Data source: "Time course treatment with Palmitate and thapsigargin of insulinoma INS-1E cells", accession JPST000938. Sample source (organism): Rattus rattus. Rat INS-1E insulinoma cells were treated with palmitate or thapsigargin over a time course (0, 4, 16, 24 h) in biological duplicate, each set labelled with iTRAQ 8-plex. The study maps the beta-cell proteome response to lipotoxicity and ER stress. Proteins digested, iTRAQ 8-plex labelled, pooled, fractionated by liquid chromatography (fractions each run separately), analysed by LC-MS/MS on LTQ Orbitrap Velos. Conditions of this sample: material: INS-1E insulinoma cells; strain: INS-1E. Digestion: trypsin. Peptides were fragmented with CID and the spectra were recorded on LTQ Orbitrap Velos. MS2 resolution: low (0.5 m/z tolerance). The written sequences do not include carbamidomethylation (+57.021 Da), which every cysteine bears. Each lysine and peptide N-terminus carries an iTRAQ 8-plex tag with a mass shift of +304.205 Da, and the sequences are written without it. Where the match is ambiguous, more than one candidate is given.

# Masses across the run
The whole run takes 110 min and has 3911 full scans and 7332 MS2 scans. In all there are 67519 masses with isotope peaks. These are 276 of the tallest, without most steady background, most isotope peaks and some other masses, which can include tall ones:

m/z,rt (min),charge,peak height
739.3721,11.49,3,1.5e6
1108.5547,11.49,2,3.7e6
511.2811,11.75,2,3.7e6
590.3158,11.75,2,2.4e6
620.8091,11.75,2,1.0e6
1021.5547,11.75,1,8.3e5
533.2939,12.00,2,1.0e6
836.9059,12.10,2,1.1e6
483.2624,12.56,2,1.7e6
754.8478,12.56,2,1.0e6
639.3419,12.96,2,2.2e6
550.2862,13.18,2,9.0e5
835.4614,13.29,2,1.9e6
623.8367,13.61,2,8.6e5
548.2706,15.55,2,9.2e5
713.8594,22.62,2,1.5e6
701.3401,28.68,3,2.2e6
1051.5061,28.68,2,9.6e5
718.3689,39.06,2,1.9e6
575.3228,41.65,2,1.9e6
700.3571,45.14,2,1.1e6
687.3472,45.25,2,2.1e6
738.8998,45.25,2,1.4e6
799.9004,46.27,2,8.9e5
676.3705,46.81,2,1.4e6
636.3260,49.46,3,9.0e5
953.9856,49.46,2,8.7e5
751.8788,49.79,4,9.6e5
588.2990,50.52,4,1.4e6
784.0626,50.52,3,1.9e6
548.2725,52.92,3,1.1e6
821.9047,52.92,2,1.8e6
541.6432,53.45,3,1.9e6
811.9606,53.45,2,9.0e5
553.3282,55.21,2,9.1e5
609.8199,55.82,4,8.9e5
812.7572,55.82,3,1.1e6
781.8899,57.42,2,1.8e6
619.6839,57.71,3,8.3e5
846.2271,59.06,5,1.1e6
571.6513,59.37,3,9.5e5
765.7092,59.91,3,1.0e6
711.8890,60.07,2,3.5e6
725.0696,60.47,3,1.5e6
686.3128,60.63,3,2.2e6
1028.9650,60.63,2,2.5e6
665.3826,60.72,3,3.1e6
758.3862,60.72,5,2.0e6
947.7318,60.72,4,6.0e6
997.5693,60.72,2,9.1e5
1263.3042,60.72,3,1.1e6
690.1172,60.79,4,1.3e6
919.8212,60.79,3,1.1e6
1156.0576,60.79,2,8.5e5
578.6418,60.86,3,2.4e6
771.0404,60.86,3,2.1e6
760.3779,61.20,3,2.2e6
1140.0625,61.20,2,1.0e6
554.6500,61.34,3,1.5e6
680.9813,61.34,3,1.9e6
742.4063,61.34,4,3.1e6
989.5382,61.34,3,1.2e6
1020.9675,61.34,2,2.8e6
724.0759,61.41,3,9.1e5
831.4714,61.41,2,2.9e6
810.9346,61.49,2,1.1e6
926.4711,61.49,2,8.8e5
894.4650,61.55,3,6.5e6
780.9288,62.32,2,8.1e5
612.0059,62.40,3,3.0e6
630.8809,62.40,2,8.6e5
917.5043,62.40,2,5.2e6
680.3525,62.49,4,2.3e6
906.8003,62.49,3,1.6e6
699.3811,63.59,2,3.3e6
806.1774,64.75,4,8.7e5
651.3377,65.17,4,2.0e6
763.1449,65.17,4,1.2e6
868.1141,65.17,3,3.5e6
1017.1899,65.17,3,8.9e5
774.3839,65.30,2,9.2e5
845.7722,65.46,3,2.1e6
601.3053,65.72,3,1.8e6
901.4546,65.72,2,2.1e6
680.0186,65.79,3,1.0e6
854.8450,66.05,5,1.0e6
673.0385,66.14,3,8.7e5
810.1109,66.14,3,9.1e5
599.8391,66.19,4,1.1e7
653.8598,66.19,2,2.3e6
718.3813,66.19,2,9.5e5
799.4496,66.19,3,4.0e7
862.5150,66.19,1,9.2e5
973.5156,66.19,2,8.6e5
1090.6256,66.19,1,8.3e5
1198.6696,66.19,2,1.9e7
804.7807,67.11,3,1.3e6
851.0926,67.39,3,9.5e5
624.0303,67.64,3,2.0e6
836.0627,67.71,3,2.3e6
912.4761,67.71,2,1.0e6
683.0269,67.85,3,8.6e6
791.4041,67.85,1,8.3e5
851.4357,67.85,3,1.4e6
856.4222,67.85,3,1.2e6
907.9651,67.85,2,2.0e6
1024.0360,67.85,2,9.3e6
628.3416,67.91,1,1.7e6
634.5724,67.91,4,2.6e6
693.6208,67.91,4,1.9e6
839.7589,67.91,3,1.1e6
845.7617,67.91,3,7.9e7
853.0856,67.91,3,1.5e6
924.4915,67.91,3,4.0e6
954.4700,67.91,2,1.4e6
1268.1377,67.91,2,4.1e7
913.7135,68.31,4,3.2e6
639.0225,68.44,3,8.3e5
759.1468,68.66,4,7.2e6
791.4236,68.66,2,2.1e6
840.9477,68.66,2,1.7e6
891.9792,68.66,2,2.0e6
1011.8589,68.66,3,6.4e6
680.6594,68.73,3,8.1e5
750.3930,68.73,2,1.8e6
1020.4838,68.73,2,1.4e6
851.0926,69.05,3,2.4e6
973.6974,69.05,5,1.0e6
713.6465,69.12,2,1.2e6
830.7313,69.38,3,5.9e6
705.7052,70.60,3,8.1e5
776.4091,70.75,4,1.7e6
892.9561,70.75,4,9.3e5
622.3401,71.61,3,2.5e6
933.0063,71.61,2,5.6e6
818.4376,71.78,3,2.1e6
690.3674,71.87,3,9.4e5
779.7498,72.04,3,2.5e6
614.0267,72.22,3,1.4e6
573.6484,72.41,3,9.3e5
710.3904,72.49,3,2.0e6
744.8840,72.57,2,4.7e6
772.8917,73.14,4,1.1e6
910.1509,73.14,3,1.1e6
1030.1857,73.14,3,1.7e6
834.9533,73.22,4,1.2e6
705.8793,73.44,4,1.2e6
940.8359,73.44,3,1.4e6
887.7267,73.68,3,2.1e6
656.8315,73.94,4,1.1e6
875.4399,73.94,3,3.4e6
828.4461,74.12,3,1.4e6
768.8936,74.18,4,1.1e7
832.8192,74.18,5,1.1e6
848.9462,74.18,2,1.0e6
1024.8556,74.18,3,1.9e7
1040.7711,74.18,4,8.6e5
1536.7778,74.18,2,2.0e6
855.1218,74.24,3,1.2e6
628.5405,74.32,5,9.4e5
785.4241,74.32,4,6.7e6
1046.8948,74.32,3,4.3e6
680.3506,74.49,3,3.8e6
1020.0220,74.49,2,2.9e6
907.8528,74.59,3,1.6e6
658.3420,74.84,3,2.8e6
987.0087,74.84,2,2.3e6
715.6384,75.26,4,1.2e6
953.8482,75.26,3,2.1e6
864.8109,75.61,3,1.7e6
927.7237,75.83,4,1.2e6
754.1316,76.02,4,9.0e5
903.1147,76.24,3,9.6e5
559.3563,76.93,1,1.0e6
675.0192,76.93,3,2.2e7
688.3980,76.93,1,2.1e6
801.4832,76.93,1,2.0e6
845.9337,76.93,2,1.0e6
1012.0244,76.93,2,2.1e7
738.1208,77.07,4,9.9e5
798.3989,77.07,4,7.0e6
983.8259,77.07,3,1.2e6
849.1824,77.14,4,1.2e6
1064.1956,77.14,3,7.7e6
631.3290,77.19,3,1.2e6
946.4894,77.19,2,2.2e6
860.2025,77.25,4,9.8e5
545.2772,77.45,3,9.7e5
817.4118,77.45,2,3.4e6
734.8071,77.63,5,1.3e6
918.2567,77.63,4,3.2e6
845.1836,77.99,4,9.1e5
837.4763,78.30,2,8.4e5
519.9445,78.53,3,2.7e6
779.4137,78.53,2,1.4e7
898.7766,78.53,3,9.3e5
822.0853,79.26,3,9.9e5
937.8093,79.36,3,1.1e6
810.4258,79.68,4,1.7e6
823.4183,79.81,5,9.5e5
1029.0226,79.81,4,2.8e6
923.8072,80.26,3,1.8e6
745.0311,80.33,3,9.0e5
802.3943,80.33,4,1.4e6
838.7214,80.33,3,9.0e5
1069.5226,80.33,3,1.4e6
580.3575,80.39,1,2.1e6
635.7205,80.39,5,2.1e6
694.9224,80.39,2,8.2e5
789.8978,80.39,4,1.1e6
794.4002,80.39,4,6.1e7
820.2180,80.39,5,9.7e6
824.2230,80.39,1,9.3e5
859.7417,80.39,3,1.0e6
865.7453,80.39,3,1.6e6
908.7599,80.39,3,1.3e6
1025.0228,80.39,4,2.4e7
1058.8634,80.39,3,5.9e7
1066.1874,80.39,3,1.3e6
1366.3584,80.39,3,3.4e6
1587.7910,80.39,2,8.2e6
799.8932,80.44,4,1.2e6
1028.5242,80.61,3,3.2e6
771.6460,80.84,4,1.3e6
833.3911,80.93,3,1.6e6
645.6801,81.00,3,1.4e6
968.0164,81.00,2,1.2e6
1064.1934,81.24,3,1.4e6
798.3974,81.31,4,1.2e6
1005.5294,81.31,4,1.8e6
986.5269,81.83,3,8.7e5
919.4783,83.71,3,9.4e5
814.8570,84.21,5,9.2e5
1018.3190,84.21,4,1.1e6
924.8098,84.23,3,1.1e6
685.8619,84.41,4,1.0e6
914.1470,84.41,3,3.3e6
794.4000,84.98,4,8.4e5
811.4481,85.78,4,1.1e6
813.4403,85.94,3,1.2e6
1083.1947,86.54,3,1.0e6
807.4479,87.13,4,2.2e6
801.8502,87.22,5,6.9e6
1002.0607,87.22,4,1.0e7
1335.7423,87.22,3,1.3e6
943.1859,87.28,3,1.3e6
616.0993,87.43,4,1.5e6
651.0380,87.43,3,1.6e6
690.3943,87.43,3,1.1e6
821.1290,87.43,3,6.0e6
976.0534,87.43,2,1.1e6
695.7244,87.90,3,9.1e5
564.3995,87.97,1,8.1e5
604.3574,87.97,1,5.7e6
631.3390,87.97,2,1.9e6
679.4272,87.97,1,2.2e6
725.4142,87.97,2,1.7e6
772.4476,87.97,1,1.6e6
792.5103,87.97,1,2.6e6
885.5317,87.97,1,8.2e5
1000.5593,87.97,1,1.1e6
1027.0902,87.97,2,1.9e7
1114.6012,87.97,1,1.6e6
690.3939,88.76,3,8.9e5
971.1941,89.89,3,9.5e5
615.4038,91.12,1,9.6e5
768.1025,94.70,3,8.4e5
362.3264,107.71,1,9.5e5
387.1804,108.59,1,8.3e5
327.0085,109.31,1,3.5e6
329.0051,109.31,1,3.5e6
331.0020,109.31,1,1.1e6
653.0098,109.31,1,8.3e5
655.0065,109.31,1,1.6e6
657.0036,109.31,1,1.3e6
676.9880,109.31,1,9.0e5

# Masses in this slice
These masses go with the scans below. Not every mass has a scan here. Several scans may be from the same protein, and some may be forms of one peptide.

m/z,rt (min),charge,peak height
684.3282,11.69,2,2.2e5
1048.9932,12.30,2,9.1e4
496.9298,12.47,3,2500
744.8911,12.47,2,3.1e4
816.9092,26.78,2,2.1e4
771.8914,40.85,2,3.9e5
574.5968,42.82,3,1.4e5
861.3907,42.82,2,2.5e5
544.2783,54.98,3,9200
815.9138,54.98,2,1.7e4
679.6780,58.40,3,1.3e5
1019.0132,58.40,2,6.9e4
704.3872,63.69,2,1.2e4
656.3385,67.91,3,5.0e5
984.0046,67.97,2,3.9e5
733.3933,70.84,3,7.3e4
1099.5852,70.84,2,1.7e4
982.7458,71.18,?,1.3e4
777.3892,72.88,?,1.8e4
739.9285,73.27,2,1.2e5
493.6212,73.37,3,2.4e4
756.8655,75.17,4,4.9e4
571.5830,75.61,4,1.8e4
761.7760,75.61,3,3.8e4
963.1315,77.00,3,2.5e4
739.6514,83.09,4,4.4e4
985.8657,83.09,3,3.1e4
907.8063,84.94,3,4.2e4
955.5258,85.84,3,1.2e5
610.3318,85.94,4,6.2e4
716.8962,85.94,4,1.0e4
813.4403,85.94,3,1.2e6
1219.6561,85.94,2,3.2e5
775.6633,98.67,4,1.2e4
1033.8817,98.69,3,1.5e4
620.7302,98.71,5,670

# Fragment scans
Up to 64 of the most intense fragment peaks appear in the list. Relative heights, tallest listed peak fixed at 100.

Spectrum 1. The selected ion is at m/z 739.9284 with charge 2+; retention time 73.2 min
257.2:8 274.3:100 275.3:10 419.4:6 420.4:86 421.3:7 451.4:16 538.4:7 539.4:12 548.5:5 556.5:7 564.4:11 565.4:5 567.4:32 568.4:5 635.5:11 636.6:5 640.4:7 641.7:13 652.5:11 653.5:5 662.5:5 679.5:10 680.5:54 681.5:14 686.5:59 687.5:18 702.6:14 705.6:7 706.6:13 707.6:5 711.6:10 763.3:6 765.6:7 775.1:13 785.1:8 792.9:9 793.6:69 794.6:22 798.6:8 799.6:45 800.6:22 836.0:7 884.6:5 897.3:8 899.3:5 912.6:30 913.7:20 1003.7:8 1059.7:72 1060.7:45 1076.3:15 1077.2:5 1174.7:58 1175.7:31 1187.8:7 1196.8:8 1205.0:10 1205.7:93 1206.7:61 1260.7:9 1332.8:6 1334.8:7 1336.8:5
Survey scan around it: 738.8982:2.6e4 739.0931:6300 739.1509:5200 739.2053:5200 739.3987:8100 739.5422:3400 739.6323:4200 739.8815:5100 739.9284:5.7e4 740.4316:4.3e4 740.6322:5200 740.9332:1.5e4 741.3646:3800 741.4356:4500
Assigned peaks:
y2	274.3
y6	686.5
y7	799.6
y8	912.6
y9	1059.7
b1	420.4
b2	567.4
b3	680.5
b4	793.6
b6	1003.7
b8	1205.7
y2-17	257.2
b3-18	662.5
b8-18	1187.8
a2	539.4
a3	652.5
a4	765.6
b1+i	421.3
b2+i	568.4
b3+i	681.5
y6+i	687.5
b4+i	794.6
y7+i	800.6
y8+i	913.7
y9+i	1060.7
b8+i	1206.7
What it could be:
1) DFILPISDVR (0.99)

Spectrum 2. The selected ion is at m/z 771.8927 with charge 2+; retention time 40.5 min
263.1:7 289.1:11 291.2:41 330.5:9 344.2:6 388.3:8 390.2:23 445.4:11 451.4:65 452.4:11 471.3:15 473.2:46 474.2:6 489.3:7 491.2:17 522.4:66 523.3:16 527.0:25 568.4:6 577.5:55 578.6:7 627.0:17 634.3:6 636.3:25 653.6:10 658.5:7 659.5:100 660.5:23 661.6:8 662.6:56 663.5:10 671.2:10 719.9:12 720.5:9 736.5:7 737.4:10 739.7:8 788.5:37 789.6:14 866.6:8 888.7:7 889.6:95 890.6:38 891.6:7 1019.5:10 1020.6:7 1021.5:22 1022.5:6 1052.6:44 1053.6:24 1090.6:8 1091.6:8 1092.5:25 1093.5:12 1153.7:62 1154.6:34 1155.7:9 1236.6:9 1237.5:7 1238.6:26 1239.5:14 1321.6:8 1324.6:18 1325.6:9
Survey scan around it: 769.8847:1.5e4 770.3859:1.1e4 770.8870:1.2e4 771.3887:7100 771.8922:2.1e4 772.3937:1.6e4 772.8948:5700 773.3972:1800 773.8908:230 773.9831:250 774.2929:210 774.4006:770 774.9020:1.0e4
Assigned peaks: nothing assigned
What it could be: unassigned

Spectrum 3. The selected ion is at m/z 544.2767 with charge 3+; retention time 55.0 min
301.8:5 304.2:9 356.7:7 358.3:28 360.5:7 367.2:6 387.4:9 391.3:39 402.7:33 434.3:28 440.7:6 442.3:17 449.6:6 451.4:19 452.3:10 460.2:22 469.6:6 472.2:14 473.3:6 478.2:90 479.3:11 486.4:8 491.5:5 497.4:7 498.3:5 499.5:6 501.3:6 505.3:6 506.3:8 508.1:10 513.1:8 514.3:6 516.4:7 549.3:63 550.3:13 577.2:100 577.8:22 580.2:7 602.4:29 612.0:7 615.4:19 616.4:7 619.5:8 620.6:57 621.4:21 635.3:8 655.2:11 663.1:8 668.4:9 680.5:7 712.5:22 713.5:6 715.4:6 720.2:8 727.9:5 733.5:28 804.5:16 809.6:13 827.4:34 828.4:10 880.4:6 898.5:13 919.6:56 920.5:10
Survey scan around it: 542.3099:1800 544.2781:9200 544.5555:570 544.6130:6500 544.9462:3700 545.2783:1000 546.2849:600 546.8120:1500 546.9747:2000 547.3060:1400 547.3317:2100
Assigned peaks:
y2	304.2
y3	391.3
y4	478.2
y5	549.3
y6	712.5
y6^2	356.7
y7	827.4
y8	898.5
y9^2	506.3
b1	434.3
b4	733.5
b5	804.5
b6	919.6
b8^2	577.2
b9^2	620.6
y8-18	880.4
b3-18	602.4
b4-18	715.4
b6-18^2	451.4
y4-18 or b6^2	460.2
y4+i	479.3
y5+i	550.3
y6+i	713.5
y7+i	828.4
b6+i	920.5
What it could be:
1) EVSLADYASSER (0.99)

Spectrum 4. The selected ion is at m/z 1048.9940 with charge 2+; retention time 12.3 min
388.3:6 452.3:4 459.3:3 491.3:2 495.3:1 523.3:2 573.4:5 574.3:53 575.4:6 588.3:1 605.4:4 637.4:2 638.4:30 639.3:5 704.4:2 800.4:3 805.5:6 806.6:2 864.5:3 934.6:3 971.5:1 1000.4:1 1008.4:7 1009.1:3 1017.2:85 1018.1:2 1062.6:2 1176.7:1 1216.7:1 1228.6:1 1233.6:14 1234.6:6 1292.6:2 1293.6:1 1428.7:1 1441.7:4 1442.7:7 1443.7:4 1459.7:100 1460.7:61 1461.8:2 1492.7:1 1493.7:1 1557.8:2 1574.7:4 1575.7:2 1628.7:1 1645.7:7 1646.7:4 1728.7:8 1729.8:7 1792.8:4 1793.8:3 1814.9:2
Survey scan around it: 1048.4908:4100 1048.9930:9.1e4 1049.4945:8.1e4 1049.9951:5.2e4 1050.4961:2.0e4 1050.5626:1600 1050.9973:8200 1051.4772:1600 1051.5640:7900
Assigned peaks:
y5	491.3
y6	605.4
y7	704.4
y8	805.5
y9	934.6
y10	1062.6
y12	1233.6
y14	1459.7
y15	1574.7
y16	1645.7
b1	452.3
b2	523.3
b3	638.4
b5	864.5
b9	1292.6
b11	1492.7
y6-17	588.3
y14-18	1441.7
y14-17	1442.7
y15-17	1557.8
a2	495.3
b3+i	639.3
y8+i	806.6
y12+i	1234.6
b9+i	1293.6
y14-17+i	1443.7
y14+i	1460.7
y15+i	1575.7
y16+i	1646.7
What it could be:
1) M(+15.99)ADPEGNQETVNSSAAR (0.99)

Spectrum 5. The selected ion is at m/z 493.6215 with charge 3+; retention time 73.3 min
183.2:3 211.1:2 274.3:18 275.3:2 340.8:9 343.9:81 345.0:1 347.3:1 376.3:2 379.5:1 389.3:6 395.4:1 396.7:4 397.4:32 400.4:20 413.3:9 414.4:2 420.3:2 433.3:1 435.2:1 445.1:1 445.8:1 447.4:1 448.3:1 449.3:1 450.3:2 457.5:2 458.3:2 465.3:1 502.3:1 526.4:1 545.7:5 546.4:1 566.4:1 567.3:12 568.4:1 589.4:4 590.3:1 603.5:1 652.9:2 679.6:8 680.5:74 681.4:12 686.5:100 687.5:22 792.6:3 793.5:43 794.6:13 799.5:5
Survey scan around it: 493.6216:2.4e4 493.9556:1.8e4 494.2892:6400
The same neutral mass as scan 1, at another charge and at about the same time. Recurring here: scan 1's b2, b3, b4, y2, y6 and y7.
Assigned peaks:
y2	274.3
y3	389.3
y5	589.4
y6	686.5
y6^2	343.9
y7	799.5
y7^2	400.4
b2	567.3
b3	680.5
b3^2	340.8
b4	793.5
b4^2	397.4
b7^2	545.7
b2+i	568.4
y5+i	590.3
b3+i	681.4
y6+i	687.5
b4+i	794.6
What it could be:
1) DFILPISDVR (0.99)

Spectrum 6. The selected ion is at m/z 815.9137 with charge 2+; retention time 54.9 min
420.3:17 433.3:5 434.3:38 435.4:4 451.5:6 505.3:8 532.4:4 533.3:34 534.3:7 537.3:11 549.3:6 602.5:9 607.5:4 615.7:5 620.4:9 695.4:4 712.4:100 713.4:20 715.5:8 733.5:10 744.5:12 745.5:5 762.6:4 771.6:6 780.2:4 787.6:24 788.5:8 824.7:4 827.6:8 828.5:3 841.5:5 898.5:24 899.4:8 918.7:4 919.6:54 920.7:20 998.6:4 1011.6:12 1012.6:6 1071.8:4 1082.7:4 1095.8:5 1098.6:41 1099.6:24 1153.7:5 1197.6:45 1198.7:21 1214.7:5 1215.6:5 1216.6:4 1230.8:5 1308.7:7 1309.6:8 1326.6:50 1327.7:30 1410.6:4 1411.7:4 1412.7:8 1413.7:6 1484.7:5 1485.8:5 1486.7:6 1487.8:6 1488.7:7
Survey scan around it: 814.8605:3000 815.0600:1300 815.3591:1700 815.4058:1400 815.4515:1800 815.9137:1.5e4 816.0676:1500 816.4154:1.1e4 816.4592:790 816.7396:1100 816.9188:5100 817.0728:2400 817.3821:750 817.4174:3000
The same neutral mass as scan 3, in a different charge state and at about the same time. The peaks in common include scan 3's b1, b4, b6, y5, y6, y7 and y8.
Assigned peaks:
y5	549.3
y6	712.4
y7	827.6
y8	898.5
y9	1011.6
y10	1098.6
y11	1197.6
b1	434.3
b2	533.3
b3	620.4
b4	733.5
b6	919.6
b7	1082.7
b8	1153.7
y5-17	532.4
y6-17	695.4
b3-18	602.5
b4-18	715.5
b5-17	787.6
a2	505.3
b1+i	435.4
b2+i	534.3
y6+i	713.4
b5-17+i	788.5
y7+i	828.5
y8+i	899.4
b6+i	920.7
y9+i	1012.6
y10+i	1099.6
y11+i	1198.7
What it could be:
1) EVSLADYASSER (0.99)

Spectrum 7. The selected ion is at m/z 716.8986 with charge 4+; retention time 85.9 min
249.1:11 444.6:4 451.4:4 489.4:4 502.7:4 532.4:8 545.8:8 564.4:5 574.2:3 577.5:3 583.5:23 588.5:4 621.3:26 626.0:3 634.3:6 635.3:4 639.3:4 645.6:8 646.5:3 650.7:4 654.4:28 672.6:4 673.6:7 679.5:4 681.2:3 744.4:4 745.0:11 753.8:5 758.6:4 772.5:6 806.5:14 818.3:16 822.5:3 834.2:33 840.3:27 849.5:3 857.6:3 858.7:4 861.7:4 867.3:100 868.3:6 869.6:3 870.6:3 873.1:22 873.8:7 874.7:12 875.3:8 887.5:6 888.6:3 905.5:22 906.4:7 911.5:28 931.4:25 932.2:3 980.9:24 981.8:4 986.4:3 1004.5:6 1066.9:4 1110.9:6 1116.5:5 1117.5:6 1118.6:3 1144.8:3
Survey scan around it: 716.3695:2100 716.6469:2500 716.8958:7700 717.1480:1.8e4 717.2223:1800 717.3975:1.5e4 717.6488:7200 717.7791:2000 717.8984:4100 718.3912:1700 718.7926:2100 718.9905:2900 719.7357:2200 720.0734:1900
Assigned peaks:
y2	249.1
y6	634.3
y9	905.5
y10	1004.5
y11	1117.5
y18^2	1110.9
b2	532.4
b3	645.6
b4	758.6
b9^2	818.3
b10^2	874.7
b11^2	931.4
b12^2	980.9
b14^2	1066.9
b16^2	1144.8
y10-18	986.4
b5-18	869.6
b5-17	870.6
b3+i	646.5
y9+i	906.4
y11+i	1118.6
What it could be:
1) NIILEEGKEILVGDVGQTVDD (0.99)

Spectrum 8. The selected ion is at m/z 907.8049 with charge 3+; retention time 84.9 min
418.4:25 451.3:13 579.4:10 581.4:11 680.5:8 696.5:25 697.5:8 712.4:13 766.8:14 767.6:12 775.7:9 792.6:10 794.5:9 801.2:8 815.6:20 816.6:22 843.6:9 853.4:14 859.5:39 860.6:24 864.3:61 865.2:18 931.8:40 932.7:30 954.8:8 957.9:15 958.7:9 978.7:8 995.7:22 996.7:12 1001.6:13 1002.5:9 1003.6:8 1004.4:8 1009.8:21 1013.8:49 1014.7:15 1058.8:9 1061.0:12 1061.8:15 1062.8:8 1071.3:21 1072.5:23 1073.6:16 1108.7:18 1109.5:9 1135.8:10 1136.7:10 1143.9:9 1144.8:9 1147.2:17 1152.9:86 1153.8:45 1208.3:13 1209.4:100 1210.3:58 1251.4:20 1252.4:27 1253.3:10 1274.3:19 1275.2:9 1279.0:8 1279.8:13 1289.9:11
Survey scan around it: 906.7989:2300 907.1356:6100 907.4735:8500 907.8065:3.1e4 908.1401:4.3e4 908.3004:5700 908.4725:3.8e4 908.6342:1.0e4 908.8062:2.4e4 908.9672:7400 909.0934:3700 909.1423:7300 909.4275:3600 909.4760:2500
Assigned peaks:
y6	815.6
y8	1001.6
y9^2	579.4
y14^2	864.3
y17^2	1013.8
b3	696.5
b6	995.7
b7	1108.7
b19^2	1274.3
b1 or y3	418.4
b2 or y4	581.4
y18^2 or b16^2	1071.3
b17^2 or y19^2	1152.9
b3+i	697.5
b6+i	996.7
y8+i	1002.5
What it could be:
1) IYDALDITLIERGESFYQDR (0.99)

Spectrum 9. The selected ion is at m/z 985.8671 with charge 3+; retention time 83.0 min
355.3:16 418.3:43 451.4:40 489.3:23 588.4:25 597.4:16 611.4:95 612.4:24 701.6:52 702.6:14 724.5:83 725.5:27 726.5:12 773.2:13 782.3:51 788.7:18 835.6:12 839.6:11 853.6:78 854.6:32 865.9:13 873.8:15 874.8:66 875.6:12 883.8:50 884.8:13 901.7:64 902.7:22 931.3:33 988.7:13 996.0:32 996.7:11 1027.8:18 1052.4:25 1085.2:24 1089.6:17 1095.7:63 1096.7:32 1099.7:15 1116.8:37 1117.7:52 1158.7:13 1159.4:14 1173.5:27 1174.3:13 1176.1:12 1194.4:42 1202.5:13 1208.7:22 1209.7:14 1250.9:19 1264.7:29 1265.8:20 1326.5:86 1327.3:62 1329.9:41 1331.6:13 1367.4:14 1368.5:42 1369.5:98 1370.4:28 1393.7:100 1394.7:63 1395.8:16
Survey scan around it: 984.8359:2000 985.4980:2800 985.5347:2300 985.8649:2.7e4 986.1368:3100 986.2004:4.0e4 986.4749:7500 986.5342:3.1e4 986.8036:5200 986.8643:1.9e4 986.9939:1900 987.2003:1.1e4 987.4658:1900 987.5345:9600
Assigned peaks:
y1	451.4
y2	611.4
y3	724.5
y4	853.6
y6	1095.7
y7	1208.7
y10^2	782.3
b1	418.3
b2	489.3
b3	588.4
b4	701.6
b5	788.7
b6	901.7
b7	988.7
b8	1117.7
b9	1264.7
b10	1393.7
b13^2	874.8
b14^2	931.3
b15^2	996.0
b16^2	1052.4
b17^2	1116.8
b18^2	1173.5
y4-18	835.6
y10-18^2	773.2
b8-18	1099.7
y2+i	612.4
b4+i	702.6
y3+i	725.5
y4+i	854.6
b6+i	902.7
y6+i	1096.7
y7+i	1209.7
b9+i	1265.8
b10+i	1394.7
What it could be:
1) IAVLSLSEM(+15.99)EPQELELELCK (0.99)

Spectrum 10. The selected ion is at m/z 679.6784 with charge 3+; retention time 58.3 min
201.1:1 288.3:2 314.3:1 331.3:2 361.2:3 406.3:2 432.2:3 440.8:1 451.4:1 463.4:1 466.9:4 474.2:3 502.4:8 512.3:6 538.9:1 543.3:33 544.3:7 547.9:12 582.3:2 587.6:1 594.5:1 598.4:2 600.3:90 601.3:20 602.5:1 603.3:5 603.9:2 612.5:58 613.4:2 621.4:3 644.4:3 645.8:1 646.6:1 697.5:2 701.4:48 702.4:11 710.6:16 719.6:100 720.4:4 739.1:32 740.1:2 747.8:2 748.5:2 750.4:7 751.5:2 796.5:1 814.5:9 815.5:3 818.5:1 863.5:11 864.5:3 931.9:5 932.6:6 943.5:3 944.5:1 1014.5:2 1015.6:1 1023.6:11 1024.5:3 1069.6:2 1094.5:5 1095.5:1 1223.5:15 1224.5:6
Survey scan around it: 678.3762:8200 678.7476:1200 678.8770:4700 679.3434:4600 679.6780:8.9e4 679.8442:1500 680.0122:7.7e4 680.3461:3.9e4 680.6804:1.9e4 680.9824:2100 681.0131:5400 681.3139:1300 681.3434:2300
Assigned peaks:
y3	331.3
y5	543.3
y6	600.3
y7	701.4
y8	814.5
y9	943.5
y10	1014.5
y12^2	644.4
b1	406.3
b4	621.4
b5	750.4
b6	863.5
b7	1023.6
b8	1094.5
b8^2	547.9
b9	1223.5
b9^2	612.5
b11^2	719.6
b16^2	931.9
b11-18^2	710.6
b12-18^2	739.1
y5+i	544.3
y6+i	601.3
y7+i	702.4
b5+i	751.5
y8+i	815.5
b6+i	864.5
y9+i	944.5
y10+i	1015.6
b7+i	1024.5
b8+i	1095.5
b9+i	1224.5
What it could be:
1) TGSAELCAEITGPDGVR (0.99)

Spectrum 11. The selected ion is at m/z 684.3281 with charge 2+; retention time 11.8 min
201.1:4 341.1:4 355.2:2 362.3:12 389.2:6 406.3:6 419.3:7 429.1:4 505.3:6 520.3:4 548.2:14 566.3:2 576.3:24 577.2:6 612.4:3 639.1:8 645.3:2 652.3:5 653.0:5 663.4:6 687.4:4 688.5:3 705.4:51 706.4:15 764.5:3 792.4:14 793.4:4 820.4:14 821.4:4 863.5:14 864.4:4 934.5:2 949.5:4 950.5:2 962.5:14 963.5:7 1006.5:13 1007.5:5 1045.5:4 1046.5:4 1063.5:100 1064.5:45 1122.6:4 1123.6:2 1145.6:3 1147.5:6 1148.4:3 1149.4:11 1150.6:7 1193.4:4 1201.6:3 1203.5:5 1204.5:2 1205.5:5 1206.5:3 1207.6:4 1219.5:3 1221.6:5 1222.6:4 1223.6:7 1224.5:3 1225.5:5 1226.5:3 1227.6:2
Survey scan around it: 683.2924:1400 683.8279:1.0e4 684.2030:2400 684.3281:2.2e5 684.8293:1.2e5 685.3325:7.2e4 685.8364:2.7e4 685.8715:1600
Assigned peaks:
y3	406.3
y4	505.3
y5	576.3
y6	705.4
y7	820.4
y8	949.5
y9	1006.5
b1	362.3
b2	419.3
b3	548.2
b4	663.4
b5	792.4
b6	863.5
b7	962.5
b8	1122.6
y3-17	389.2
y6-18	687.4
b4-18	645.3
a3	520.3
a7	934.5
y5+i	577.2
y6+i	706.4
b5+i	793.4
y7+i	821.4
b6+i	864.4
y8+i	950.5
b7+i	963.5
y9+i	1007.5
b8+i	1123.6
What it could be:
1) GGEDEAVCAR (0.99)

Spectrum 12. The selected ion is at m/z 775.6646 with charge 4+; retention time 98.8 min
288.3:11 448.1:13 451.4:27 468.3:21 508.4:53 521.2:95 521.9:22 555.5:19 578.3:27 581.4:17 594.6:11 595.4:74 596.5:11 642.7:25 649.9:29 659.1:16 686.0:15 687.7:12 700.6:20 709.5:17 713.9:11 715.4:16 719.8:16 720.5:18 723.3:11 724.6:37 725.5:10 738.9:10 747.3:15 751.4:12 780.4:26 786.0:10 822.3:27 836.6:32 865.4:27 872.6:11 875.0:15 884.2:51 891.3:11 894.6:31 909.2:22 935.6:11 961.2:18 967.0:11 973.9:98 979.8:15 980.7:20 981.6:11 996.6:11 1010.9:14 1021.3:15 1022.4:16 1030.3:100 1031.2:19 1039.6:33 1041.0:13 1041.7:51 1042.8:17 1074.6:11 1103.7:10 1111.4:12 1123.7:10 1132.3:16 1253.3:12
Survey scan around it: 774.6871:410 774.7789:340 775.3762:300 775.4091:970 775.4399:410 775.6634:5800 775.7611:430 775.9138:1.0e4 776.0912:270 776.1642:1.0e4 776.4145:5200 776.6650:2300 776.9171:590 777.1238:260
Assigned peaks:
y1	451.4
y2	508.4
y3	595.4
y4	724.6
y7	1039.6
y12^2	822.3
y14^2	909.2
y15^2	973.9
y16^2	1030.3
y17^2	1103.7
b1	468.3
b2	581.4
b3	709.5
b4	780.4
b5	894.6
b6	1041.7
b11^2	786.0
b12^2	836.6
b16^2	1074.6
b17^2	1132.3
b19^2	1253.3
y6-17	935.6
b13-18^2	884.2
y3+i	596.5
y4+i	725.5
b6+i	1042.8
What it could be:
1) YLQANFIESSITLFESDLESGK (0.99)

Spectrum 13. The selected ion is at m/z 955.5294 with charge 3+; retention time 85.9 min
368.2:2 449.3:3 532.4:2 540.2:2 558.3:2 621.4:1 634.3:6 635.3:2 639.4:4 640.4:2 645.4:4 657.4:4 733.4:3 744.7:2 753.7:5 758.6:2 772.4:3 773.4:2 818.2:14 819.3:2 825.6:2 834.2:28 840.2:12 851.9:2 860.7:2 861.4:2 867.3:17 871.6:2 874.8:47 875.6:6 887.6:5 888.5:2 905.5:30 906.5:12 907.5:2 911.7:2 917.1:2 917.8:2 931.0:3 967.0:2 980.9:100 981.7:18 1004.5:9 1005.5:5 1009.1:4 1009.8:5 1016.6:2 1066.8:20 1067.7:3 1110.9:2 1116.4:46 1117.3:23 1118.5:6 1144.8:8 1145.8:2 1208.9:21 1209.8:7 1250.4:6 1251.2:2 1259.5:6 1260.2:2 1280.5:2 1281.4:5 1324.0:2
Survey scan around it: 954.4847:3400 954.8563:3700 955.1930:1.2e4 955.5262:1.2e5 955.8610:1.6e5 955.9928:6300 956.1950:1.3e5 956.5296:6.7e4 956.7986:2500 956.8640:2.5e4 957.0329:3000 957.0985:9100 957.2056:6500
Same neutral mass as scan 7, in a different charge state and at about the same time. Shared peaks include scan 7's b10^2, b11^2, b12^2, b14^2, b16^2, y6, y9 and y10.
Assigned peaks:
y4	449.3
y6	634.3
y7	733.4
y9	905.5
y10	1004.5
b3	645.4
b4	758.6
b6	1016.6
b8^2	753.7
b9^2	818.2
b10^2	874.8
b11^2	931.0
b12^2	980.9
b13^2	1009.1
b14^2	1066.8
b15^2	1116.4
b16^2	1144.8
b17^2	1208.9
b18^2	1259.5
y6+i	635.3
y9+i	906.5
y10+i	1005.5
What it could be:
1) NIILEEGKEILVGDVGQTVDD (0.99)

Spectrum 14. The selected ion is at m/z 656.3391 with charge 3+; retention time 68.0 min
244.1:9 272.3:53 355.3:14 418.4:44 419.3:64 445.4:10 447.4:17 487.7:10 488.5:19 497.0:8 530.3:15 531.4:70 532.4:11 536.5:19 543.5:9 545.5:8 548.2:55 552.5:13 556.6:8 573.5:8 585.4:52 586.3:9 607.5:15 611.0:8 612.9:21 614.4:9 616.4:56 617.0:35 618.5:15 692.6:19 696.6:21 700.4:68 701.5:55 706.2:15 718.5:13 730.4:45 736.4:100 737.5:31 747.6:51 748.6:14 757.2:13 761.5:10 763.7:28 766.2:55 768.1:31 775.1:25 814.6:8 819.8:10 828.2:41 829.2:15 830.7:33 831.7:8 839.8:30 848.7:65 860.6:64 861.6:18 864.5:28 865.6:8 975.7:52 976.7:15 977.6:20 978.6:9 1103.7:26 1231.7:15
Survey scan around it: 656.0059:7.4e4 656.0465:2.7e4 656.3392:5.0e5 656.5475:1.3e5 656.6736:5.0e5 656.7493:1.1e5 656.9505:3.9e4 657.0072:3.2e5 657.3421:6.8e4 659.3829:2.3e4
Assigned peaks:
y2	272.3
y3	419.3
y4	548.2
y6	736.4
y7	864.5
y8^2	497.0
y10^2	611.0
b1	418.4
b2	531.4
b3	618.5
b4	747.6
b5	860.6
b6	975.7
b7	1103.7
b7^2	552.5
b8	1231.7
b8^2	616.4
b11^2	775.1
b12^2	848.7
y4-18	530.3
y9-18^2	545.5
b7-18^2	543.5
b8-18^2	607.5
b11-18^2	766.2
b12-18^2	839.8
b2+i	532.4
y6+i	737.5
b4+i	748.6
b5+i	861.6
y7+i	865.6
b6+i	976.7
What it could be:
1) LLSELDQQSTEM(+15.99)PR (0.99)

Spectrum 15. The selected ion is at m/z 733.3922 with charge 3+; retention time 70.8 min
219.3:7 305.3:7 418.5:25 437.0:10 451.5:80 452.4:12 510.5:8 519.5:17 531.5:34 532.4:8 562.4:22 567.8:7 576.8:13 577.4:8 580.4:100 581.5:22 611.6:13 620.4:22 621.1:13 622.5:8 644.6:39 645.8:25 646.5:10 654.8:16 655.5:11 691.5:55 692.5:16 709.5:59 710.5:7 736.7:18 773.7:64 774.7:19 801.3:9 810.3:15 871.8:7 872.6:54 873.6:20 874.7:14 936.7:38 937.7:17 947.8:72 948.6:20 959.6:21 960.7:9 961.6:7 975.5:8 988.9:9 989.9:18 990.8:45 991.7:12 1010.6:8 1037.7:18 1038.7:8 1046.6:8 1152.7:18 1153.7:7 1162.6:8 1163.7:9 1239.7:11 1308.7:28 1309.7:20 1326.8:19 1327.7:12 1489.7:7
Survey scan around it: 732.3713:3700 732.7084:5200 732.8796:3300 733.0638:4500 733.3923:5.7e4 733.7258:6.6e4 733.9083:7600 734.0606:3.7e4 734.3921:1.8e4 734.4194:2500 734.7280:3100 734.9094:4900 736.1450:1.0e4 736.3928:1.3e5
Assigned peaks:
y1	451.5
y2	580.4
y3	709.5
y4	872.6
y4^2	437.0
y5	959.6
y6	1046.6
b1	418.5
b2	531.5
b3	644.6
b4	773.7
b5	936.7
b6	1037.7
b6^2	519.5
b7	1152.7
b7^2	576.8
b8	1239.7
b8^2	620.4
b9	1326.8
b11^2	810.3
y2-18	562.4
y3-18	691.5
b6-18^2	510.5
b7-18^2	567.8
b8-18^2	611.6
b10-18^2	736.7
b11-18^2	801.3
y1+i	452.4
b2+i	532.4
y3-18+i	692.5
y3+i	710.5
b4+i	774.7
y4+i	873.6
b5+i	937.7
y5+i	960.7
b6+i	1038.7
b7+i	1153.7
b9+i	1327.7
What it could be:
1) LLLEYTDSSYEEK (0.99)

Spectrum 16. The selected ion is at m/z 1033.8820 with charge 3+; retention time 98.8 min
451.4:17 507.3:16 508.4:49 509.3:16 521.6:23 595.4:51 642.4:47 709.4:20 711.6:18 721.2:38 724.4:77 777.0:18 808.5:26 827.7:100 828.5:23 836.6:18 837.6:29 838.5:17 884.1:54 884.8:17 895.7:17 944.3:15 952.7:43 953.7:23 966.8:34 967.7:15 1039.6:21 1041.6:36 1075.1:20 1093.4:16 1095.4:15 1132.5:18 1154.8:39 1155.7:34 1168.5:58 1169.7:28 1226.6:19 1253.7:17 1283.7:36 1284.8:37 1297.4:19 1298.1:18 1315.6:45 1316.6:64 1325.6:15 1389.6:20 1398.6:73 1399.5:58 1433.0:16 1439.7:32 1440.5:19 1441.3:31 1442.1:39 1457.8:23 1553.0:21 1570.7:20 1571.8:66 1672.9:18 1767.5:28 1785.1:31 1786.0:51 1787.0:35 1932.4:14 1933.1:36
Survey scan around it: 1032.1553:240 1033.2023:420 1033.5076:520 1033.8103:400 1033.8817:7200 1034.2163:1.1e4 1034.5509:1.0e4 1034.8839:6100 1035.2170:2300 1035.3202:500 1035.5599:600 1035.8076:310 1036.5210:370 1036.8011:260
The same neutral mass as scan 12, at another charge and at about the same time. Shared peaks include scan 12's b6, b12^2, b17^2, y1, y2, y3, y4 and y7.
Assigned peaks:
y1	451.4
y2	508.4
y3	595.4
y4	724.4
y5	837.6
y6	952.7
y7	1039.6
y8	1168.5
y9	1315.6
y21^2	1316.6
b3	709.4
b6	1041.6
b6^2	521.6
b7	1154.8
b8	1283.7
b10	1457.8
b12^2	836.6
b13	1785.1
b14^2	966.8
b17^2	1132.5
b21^2	1325.6
b11-18	1553.0
b11-18^2	777.0
b12-18^2	827.7
b13-18^2	884.1
y2+i	509.3
y5+i	838.5
y6+i	953.7
b7+i	1155.7
y8+i	1169.7
What it could be:
1) YLQANFIESSITLFESDLESGK (0.99)

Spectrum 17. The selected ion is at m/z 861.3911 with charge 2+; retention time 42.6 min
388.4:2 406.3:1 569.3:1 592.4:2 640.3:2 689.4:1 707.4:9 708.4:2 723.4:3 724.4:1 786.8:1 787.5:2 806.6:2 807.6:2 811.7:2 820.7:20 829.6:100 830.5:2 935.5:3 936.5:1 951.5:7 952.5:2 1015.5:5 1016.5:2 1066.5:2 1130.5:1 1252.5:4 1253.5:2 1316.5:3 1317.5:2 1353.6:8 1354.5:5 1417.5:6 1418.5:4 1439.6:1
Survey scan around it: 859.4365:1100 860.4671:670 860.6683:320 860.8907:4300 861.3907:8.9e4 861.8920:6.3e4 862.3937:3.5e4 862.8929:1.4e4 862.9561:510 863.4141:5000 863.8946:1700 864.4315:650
Assigned peaks:
y4	569.3
y5	640.3
y8	1015.5
y11	1316.5
b1	406.3
b3	592.4
b4	707.4
b5	806.6
b6	935.5
b4-18	689.4
b4+i	708.4
b6+i	936.5
y8+i	1016.5
y11+i	1317.5
What it could be:
1) TGEDVEM(+15.99)ACSFR (0.90)

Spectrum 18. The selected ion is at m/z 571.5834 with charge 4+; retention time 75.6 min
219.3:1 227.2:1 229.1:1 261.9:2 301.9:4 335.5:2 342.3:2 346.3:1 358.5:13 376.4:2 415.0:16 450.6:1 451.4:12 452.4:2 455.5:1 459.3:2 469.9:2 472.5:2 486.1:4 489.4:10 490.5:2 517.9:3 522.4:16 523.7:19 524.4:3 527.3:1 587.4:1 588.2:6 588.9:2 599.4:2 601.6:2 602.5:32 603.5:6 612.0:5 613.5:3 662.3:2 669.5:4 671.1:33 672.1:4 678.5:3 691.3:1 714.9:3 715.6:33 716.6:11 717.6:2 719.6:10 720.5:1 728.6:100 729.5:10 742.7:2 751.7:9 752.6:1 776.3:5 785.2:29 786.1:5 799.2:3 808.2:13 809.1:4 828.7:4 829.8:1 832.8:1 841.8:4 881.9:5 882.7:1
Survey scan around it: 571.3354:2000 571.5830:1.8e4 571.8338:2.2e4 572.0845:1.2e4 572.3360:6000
Assigned peaks:
y1	451.4
y2	522.4
y3	669.5
y5^2	469.9
y8^2	613.5
y9^2	671.1
y10^2	728.6
y11^2	785.2
y11^3	523.7
b1	376.4
b2	489.4
b3	602.5
b4	715.6
b4^2	358.5
b5	828.7
b5^2	415.0
b11^2	751.7
b12^2	808.2
y10-18^2	719.6
y1+i	452.4
b2+i	490.5
b3+i	603.5
b4+i	716.6
b5+i	829.8
What it could be:
1) AILILDN(+0.98)DGDRLFAK (0.95)

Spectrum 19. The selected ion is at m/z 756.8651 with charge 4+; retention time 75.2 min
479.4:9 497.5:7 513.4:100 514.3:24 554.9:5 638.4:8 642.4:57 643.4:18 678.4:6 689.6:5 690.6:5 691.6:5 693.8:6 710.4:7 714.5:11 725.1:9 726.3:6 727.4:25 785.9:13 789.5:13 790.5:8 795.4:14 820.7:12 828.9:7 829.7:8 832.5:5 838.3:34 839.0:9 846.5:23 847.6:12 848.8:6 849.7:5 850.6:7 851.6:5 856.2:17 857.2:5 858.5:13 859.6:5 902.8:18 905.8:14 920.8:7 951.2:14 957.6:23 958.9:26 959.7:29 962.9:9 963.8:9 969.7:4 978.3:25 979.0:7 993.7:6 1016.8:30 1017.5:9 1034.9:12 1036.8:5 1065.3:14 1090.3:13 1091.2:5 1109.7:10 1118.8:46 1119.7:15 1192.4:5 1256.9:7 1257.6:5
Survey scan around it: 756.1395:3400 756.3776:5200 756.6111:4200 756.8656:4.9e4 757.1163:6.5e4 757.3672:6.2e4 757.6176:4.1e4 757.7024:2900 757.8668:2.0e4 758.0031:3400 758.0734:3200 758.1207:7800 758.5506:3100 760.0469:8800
Assigned peaks: nothing assigned
What it could be: unidentified

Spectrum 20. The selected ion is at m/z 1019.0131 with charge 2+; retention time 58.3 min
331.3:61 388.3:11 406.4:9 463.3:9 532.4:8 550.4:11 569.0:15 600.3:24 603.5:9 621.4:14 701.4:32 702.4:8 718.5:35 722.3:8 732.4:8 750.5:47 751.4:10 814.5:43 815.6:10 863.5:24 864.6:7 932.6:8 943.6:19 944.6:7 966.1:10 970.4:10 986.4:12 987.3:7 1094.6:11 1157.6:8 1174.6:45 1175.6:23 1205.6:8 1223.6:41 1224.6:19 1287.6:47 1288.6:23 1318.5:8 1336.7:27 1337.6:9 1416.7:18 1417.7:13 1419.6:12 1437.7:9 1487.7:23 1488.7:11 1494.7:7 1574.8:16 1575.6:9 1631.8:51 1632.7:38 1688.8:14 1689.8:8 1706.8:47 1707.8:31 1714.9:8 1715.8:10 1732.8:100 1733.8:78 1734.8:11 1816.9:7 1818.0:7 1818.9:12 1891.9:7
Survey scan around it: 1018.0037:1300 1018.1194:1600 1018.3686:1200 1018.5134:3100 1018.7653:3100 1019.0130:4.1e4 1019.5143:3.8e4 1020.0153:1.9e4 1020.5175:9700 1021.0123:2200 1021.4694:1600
Same neutral mass as scan 10, in a different charge state and at about the same time. The peaks in common include that scan's b6, b8, b9, y3, y6, y7, y8 and y9.
Assigned peaks:
y3	331.3
y6	600.3
y7	701.4
y8	814.5
y9	943.6
y11	1174.6
y12	1287.6
y13	1416.7
y14	1487.7
y15	1574.8
y16	1631.8
b1	406.4
b2	463.3
b3	550.4
b4	621.4
b5	750.5
b6	863.5
b8	1094.6
b9	1223.6
b10	1336.7
b11	1437.7
b12	1494.7
b14	1706.8
y11-17	1157.6
b3-18	532.4
b4-18	603.5
b5-18	732.4
b9-18	1205.6
b11-18	1419.6
b14-18	1688.8
a5	722.3
y7+i	702.4
b5+i	751.4
y8+i	815.6
b6+i	864.6
y9+i	944.6
y11+i	1175.6
b9+i	1224.6
y12+i	1288.6
b10+i	1337.6
y13+i	1417.7
y14+i	1488.7
y15+i	1575.6
y16+i	1632.7
b14-18+i	1689.8
b14+i	1707.8
What it could be:
1) TGSAELCAEITGPDGVR (0.99)

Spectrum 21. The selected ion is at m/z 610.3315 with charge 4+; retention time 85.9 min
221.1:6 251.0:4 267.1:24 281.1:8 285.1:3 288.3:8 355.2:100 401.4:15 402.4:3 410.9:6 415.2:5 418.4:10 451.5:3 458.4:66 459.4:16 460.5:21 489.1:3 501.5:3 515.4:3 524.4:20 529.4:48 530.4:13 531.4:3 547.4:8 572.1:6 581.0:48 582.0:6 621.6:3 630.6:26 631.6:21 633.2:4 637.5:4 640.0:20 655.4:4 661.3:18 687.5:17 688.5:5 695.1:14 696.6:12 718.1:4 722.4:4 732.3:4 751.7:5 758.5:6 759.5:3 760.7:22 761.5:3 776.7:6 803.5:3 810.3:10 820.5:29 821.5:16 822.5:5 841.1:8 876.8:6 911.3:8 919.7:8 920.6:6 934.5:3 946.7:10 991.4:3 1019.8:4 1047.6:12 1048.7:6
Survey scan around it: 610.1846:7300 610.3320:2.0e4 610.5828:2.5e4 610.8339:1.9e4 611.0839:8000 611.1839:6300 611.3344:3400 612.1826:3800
Assigned peaks:
y2	288.3
y3	401.4
y4	458.4
y5	529.4
y7	687.5
y8	758.5
y12^2	640.0
y13^2	696.6
y14^2	760.7
y15^2	810.3
b1	418.4
b2	547.4
b5	820.5
b6	919.7
b6^2	460.5
b7	1047.6
b7^2	524.4
b8^2	581.0
b9^2	630.6
b10^2	695.1
b12^2	841.1
b14-18^2	911.3
y18^2 or b15-18^2	946.7
y3+i	402.4
y4+i	459.4
y5+i	530.4
y7+i	688.5
y8+i	759.5
b5+i	821.5
b6+i	920.6
b7+i	1048.7
What it could be:
1) LEGSEVQLVEYEASAAGLIR (0.99)

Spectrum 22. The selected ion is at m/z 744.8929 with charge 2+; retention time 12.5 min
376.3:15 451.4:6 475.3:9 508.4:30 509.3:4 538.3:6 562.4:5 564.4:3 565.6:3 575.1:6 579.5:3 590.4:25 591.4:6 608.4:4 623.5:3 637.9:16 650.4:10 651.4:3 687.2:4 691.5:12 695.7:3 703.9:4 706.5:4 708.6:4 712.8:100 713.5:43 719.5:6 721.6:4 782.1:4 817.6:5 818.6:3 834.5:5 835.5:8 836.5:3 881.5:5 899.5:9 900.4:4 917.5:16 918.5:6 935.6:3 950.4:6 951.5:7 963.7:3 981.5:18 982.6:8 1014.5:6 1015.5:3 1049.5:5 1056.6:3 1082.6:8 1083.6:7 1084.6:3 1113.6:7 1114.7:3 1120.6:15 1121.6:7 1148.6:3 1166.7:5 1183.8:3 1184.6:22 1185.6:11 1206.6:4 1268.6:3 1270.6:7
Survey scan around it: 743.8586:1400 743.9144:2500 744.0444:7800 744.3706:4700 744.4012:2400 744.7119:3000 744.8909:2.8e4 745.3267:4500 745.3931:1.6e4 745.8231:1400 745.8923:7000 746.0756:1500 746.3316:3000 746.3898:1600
Assigned peaks:
y1	451.4
y2	508.4
y3	623.5
y5	899.5
y6	1014.5
y7	1113.6
b1	376.3
b2	475.3
b3	590.4
b4	719.5
b6	981.5
y5-18	881.5
a3	562.4
a4	691.5
y2+i	509.3
b3+i	591.4
y5+i	900.4
b6+i	982.6
y6+i	1015.5
y7+i	1114.7
What it could be:
1) AVDEM(+15.99)N(+0.98)GK (0.99)

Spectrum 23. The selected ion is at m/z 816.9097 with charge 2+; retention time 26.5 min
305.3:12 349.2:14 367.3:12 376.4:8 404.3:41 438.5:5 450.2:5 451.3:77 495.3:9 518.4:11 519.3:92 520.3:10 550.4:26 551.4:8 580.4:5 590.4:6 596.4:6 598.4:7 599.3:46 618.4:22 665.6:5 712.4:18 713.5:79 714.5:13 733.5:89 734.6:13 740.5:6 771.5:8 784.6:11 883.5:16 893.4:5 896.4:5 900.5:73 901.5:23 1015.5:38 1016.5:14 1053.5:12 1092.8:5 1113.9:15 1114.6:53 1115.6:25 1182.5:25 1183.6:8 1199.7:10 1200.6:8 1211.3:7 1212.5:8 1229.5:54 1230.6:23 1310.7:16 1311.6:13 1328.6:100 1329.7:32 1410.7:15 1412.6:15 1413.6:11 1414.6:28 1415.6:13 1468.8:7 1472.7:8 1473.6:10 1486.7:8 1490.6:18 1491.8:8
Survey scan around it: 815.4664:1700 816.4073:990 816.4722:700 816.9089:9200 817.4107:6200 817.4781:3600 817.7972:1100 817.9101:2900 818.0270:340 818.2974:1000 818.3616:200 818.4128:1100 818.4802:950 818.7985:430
Assigned peaks:
y1	451.3
y2	580.4
y3	740.5
y4	900.5
y5	1015.5
y6	1114.6
y7	1229.5
b1	404.3
b2	519.3
b3	618.4
b4	733.5
b5	893.4
b6	1053.5
b7	1182.5
y7-17	1212.5
a1	376.4
a3	590.4
b2+i	520.3
b4+i	734.6
y4+i	901.5
y5+i	1016.5
y6+i	1115.6
b7+i	1183.6
y7+i	1230.6
What it could be:
1) VDVDCCEK (0.99)

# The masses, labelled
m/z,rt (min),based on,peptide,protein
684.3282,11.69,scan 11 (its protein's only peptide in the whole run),GGEDEAVCAR,Map1s (rests on one peptide)
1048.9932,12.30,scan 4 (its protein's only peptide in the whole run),M(+15.99)ADPEGNQETVNSSAAR,Trip12 (rests on one peptide)
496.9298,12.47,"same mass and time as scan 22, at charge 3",AVDEM(+15.99)N(+0.98)GK,Pabpc1
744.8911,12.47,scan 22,AVDEM(+15.99)N(+0.98)GK,Pabpc1
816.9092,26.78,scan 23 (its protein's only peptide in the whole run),VDVDCCEK,Ly6h (rests on one peptide)
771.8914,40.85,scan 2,unlabelled,-
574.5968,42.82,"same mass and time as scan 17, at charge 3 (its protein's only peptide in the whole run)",TGEDVEM(+15.99)ACSFR,Ig-like domain-containing protein (A0ABK0LXE8) (rests on one peptide)
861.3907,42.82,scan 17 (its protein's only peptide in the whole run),TGEDVEM(+15.99)ACSFR,Ig-like domain-containing protein (A0ABK0LXE8) (rests on one peptide)
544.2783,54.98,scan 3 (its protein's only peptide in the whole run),EVSLADYASSER,Pla2g6 (rests on one peptide)
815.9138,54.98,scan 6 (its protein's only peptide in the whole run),EVSLADYASSER,Pla2g6 (rests on one peptide)
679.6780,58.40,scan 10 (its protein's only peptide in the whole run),TGSAELCAEITGPDGVR,Trim3 (rests on one peptide)
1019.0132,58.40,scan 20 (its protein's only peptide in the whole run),TGSAELCAEITGPDGVR,Trim3 (rests on one peptide)
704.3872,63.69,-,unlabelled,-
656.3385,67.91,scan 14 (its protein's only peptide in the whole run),LLSELDQQSTEM(+15.99)PR,Stau1 (rests on one peptide)
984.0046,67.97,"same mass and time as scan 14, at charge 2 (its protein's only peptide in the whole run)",LLSELDQQSTEM(+15.99)PR,Stau1 (rests on one peptide)
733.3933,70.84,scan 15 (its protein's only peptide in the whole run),LLLEYTDSSYEEK,Gstm1 (or a close relative) (rests on one peptide)
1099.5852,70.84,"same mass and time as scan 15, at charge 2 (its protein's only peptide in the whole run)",LLLEYTDSSYEEK,Gstm1 (or a close relative) (rests on one peptide)
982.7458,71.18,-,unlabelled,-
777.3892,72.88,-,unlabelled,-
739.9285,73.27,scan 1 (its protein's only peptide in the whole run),DFILPISDVR,Mthfd1l (rests on one peptide)
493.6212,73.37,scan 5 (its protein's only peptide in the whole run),DFILPISDVR,Mthfd1l (rests on one peptide)
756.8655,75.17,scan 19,unlabelled,-
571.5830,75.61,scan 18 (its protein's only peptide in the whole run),AILILDN(+0.98)DGDRLFAK,Copz1 (rests on one peptide)
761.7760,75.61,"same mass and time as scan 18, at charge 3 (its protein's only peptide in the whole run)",AILILDN(+0.98)DGDRLFAK,Copz1 (rests on one peptide)
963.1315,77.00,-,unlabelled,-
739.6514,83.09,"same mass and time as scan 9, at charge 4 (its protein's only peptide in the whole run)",IAVLSLSEM(+15.99)EPQELELELCK,Inpp5f (rests on one peptide)
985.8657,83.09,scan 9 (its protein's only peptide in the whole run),IAVLSLSEM(+15.99)EPQELELELCK,Inpp5f (rests on one peptide)
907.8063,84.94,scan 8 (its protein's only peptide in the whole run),IYDALDITLIERGESFYQDR,Rars1 (rests on one peptide)
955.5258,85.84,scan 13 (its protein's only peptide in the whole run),NIILEEGKEILVGDVGQTVDD,Cfl1 (rests on one peptide)
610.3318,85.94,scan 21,LEGSEVQLVEYEASAAGLIR,Dpp3
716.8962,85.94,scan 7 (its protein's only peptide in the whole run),NIILEEGKEILVGDVGQTVDD,Cfl1 (rests on one peptide)
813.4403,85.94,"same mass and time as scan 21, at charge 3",LEGSEVQLVEYEASAAGLIR,Dpp3
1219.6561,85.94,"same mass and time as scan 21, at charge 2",LEGSEVQLVEYEASAAGLIR,Dpp3
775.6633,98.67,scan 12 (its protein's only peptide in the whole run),YLQANFIESSITLFESDLESGK,Crybg3 (rests on one peptide)
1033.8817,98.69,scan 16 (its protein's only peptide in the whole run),YLQANFIESSITLFESDLESGK,Crybg3 (rests on one peptide)
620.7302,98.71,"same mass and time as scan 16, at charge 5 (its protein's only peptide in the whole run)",YLQANFIESSITLFESDLESGK,Crybg3 (rests on one peptide)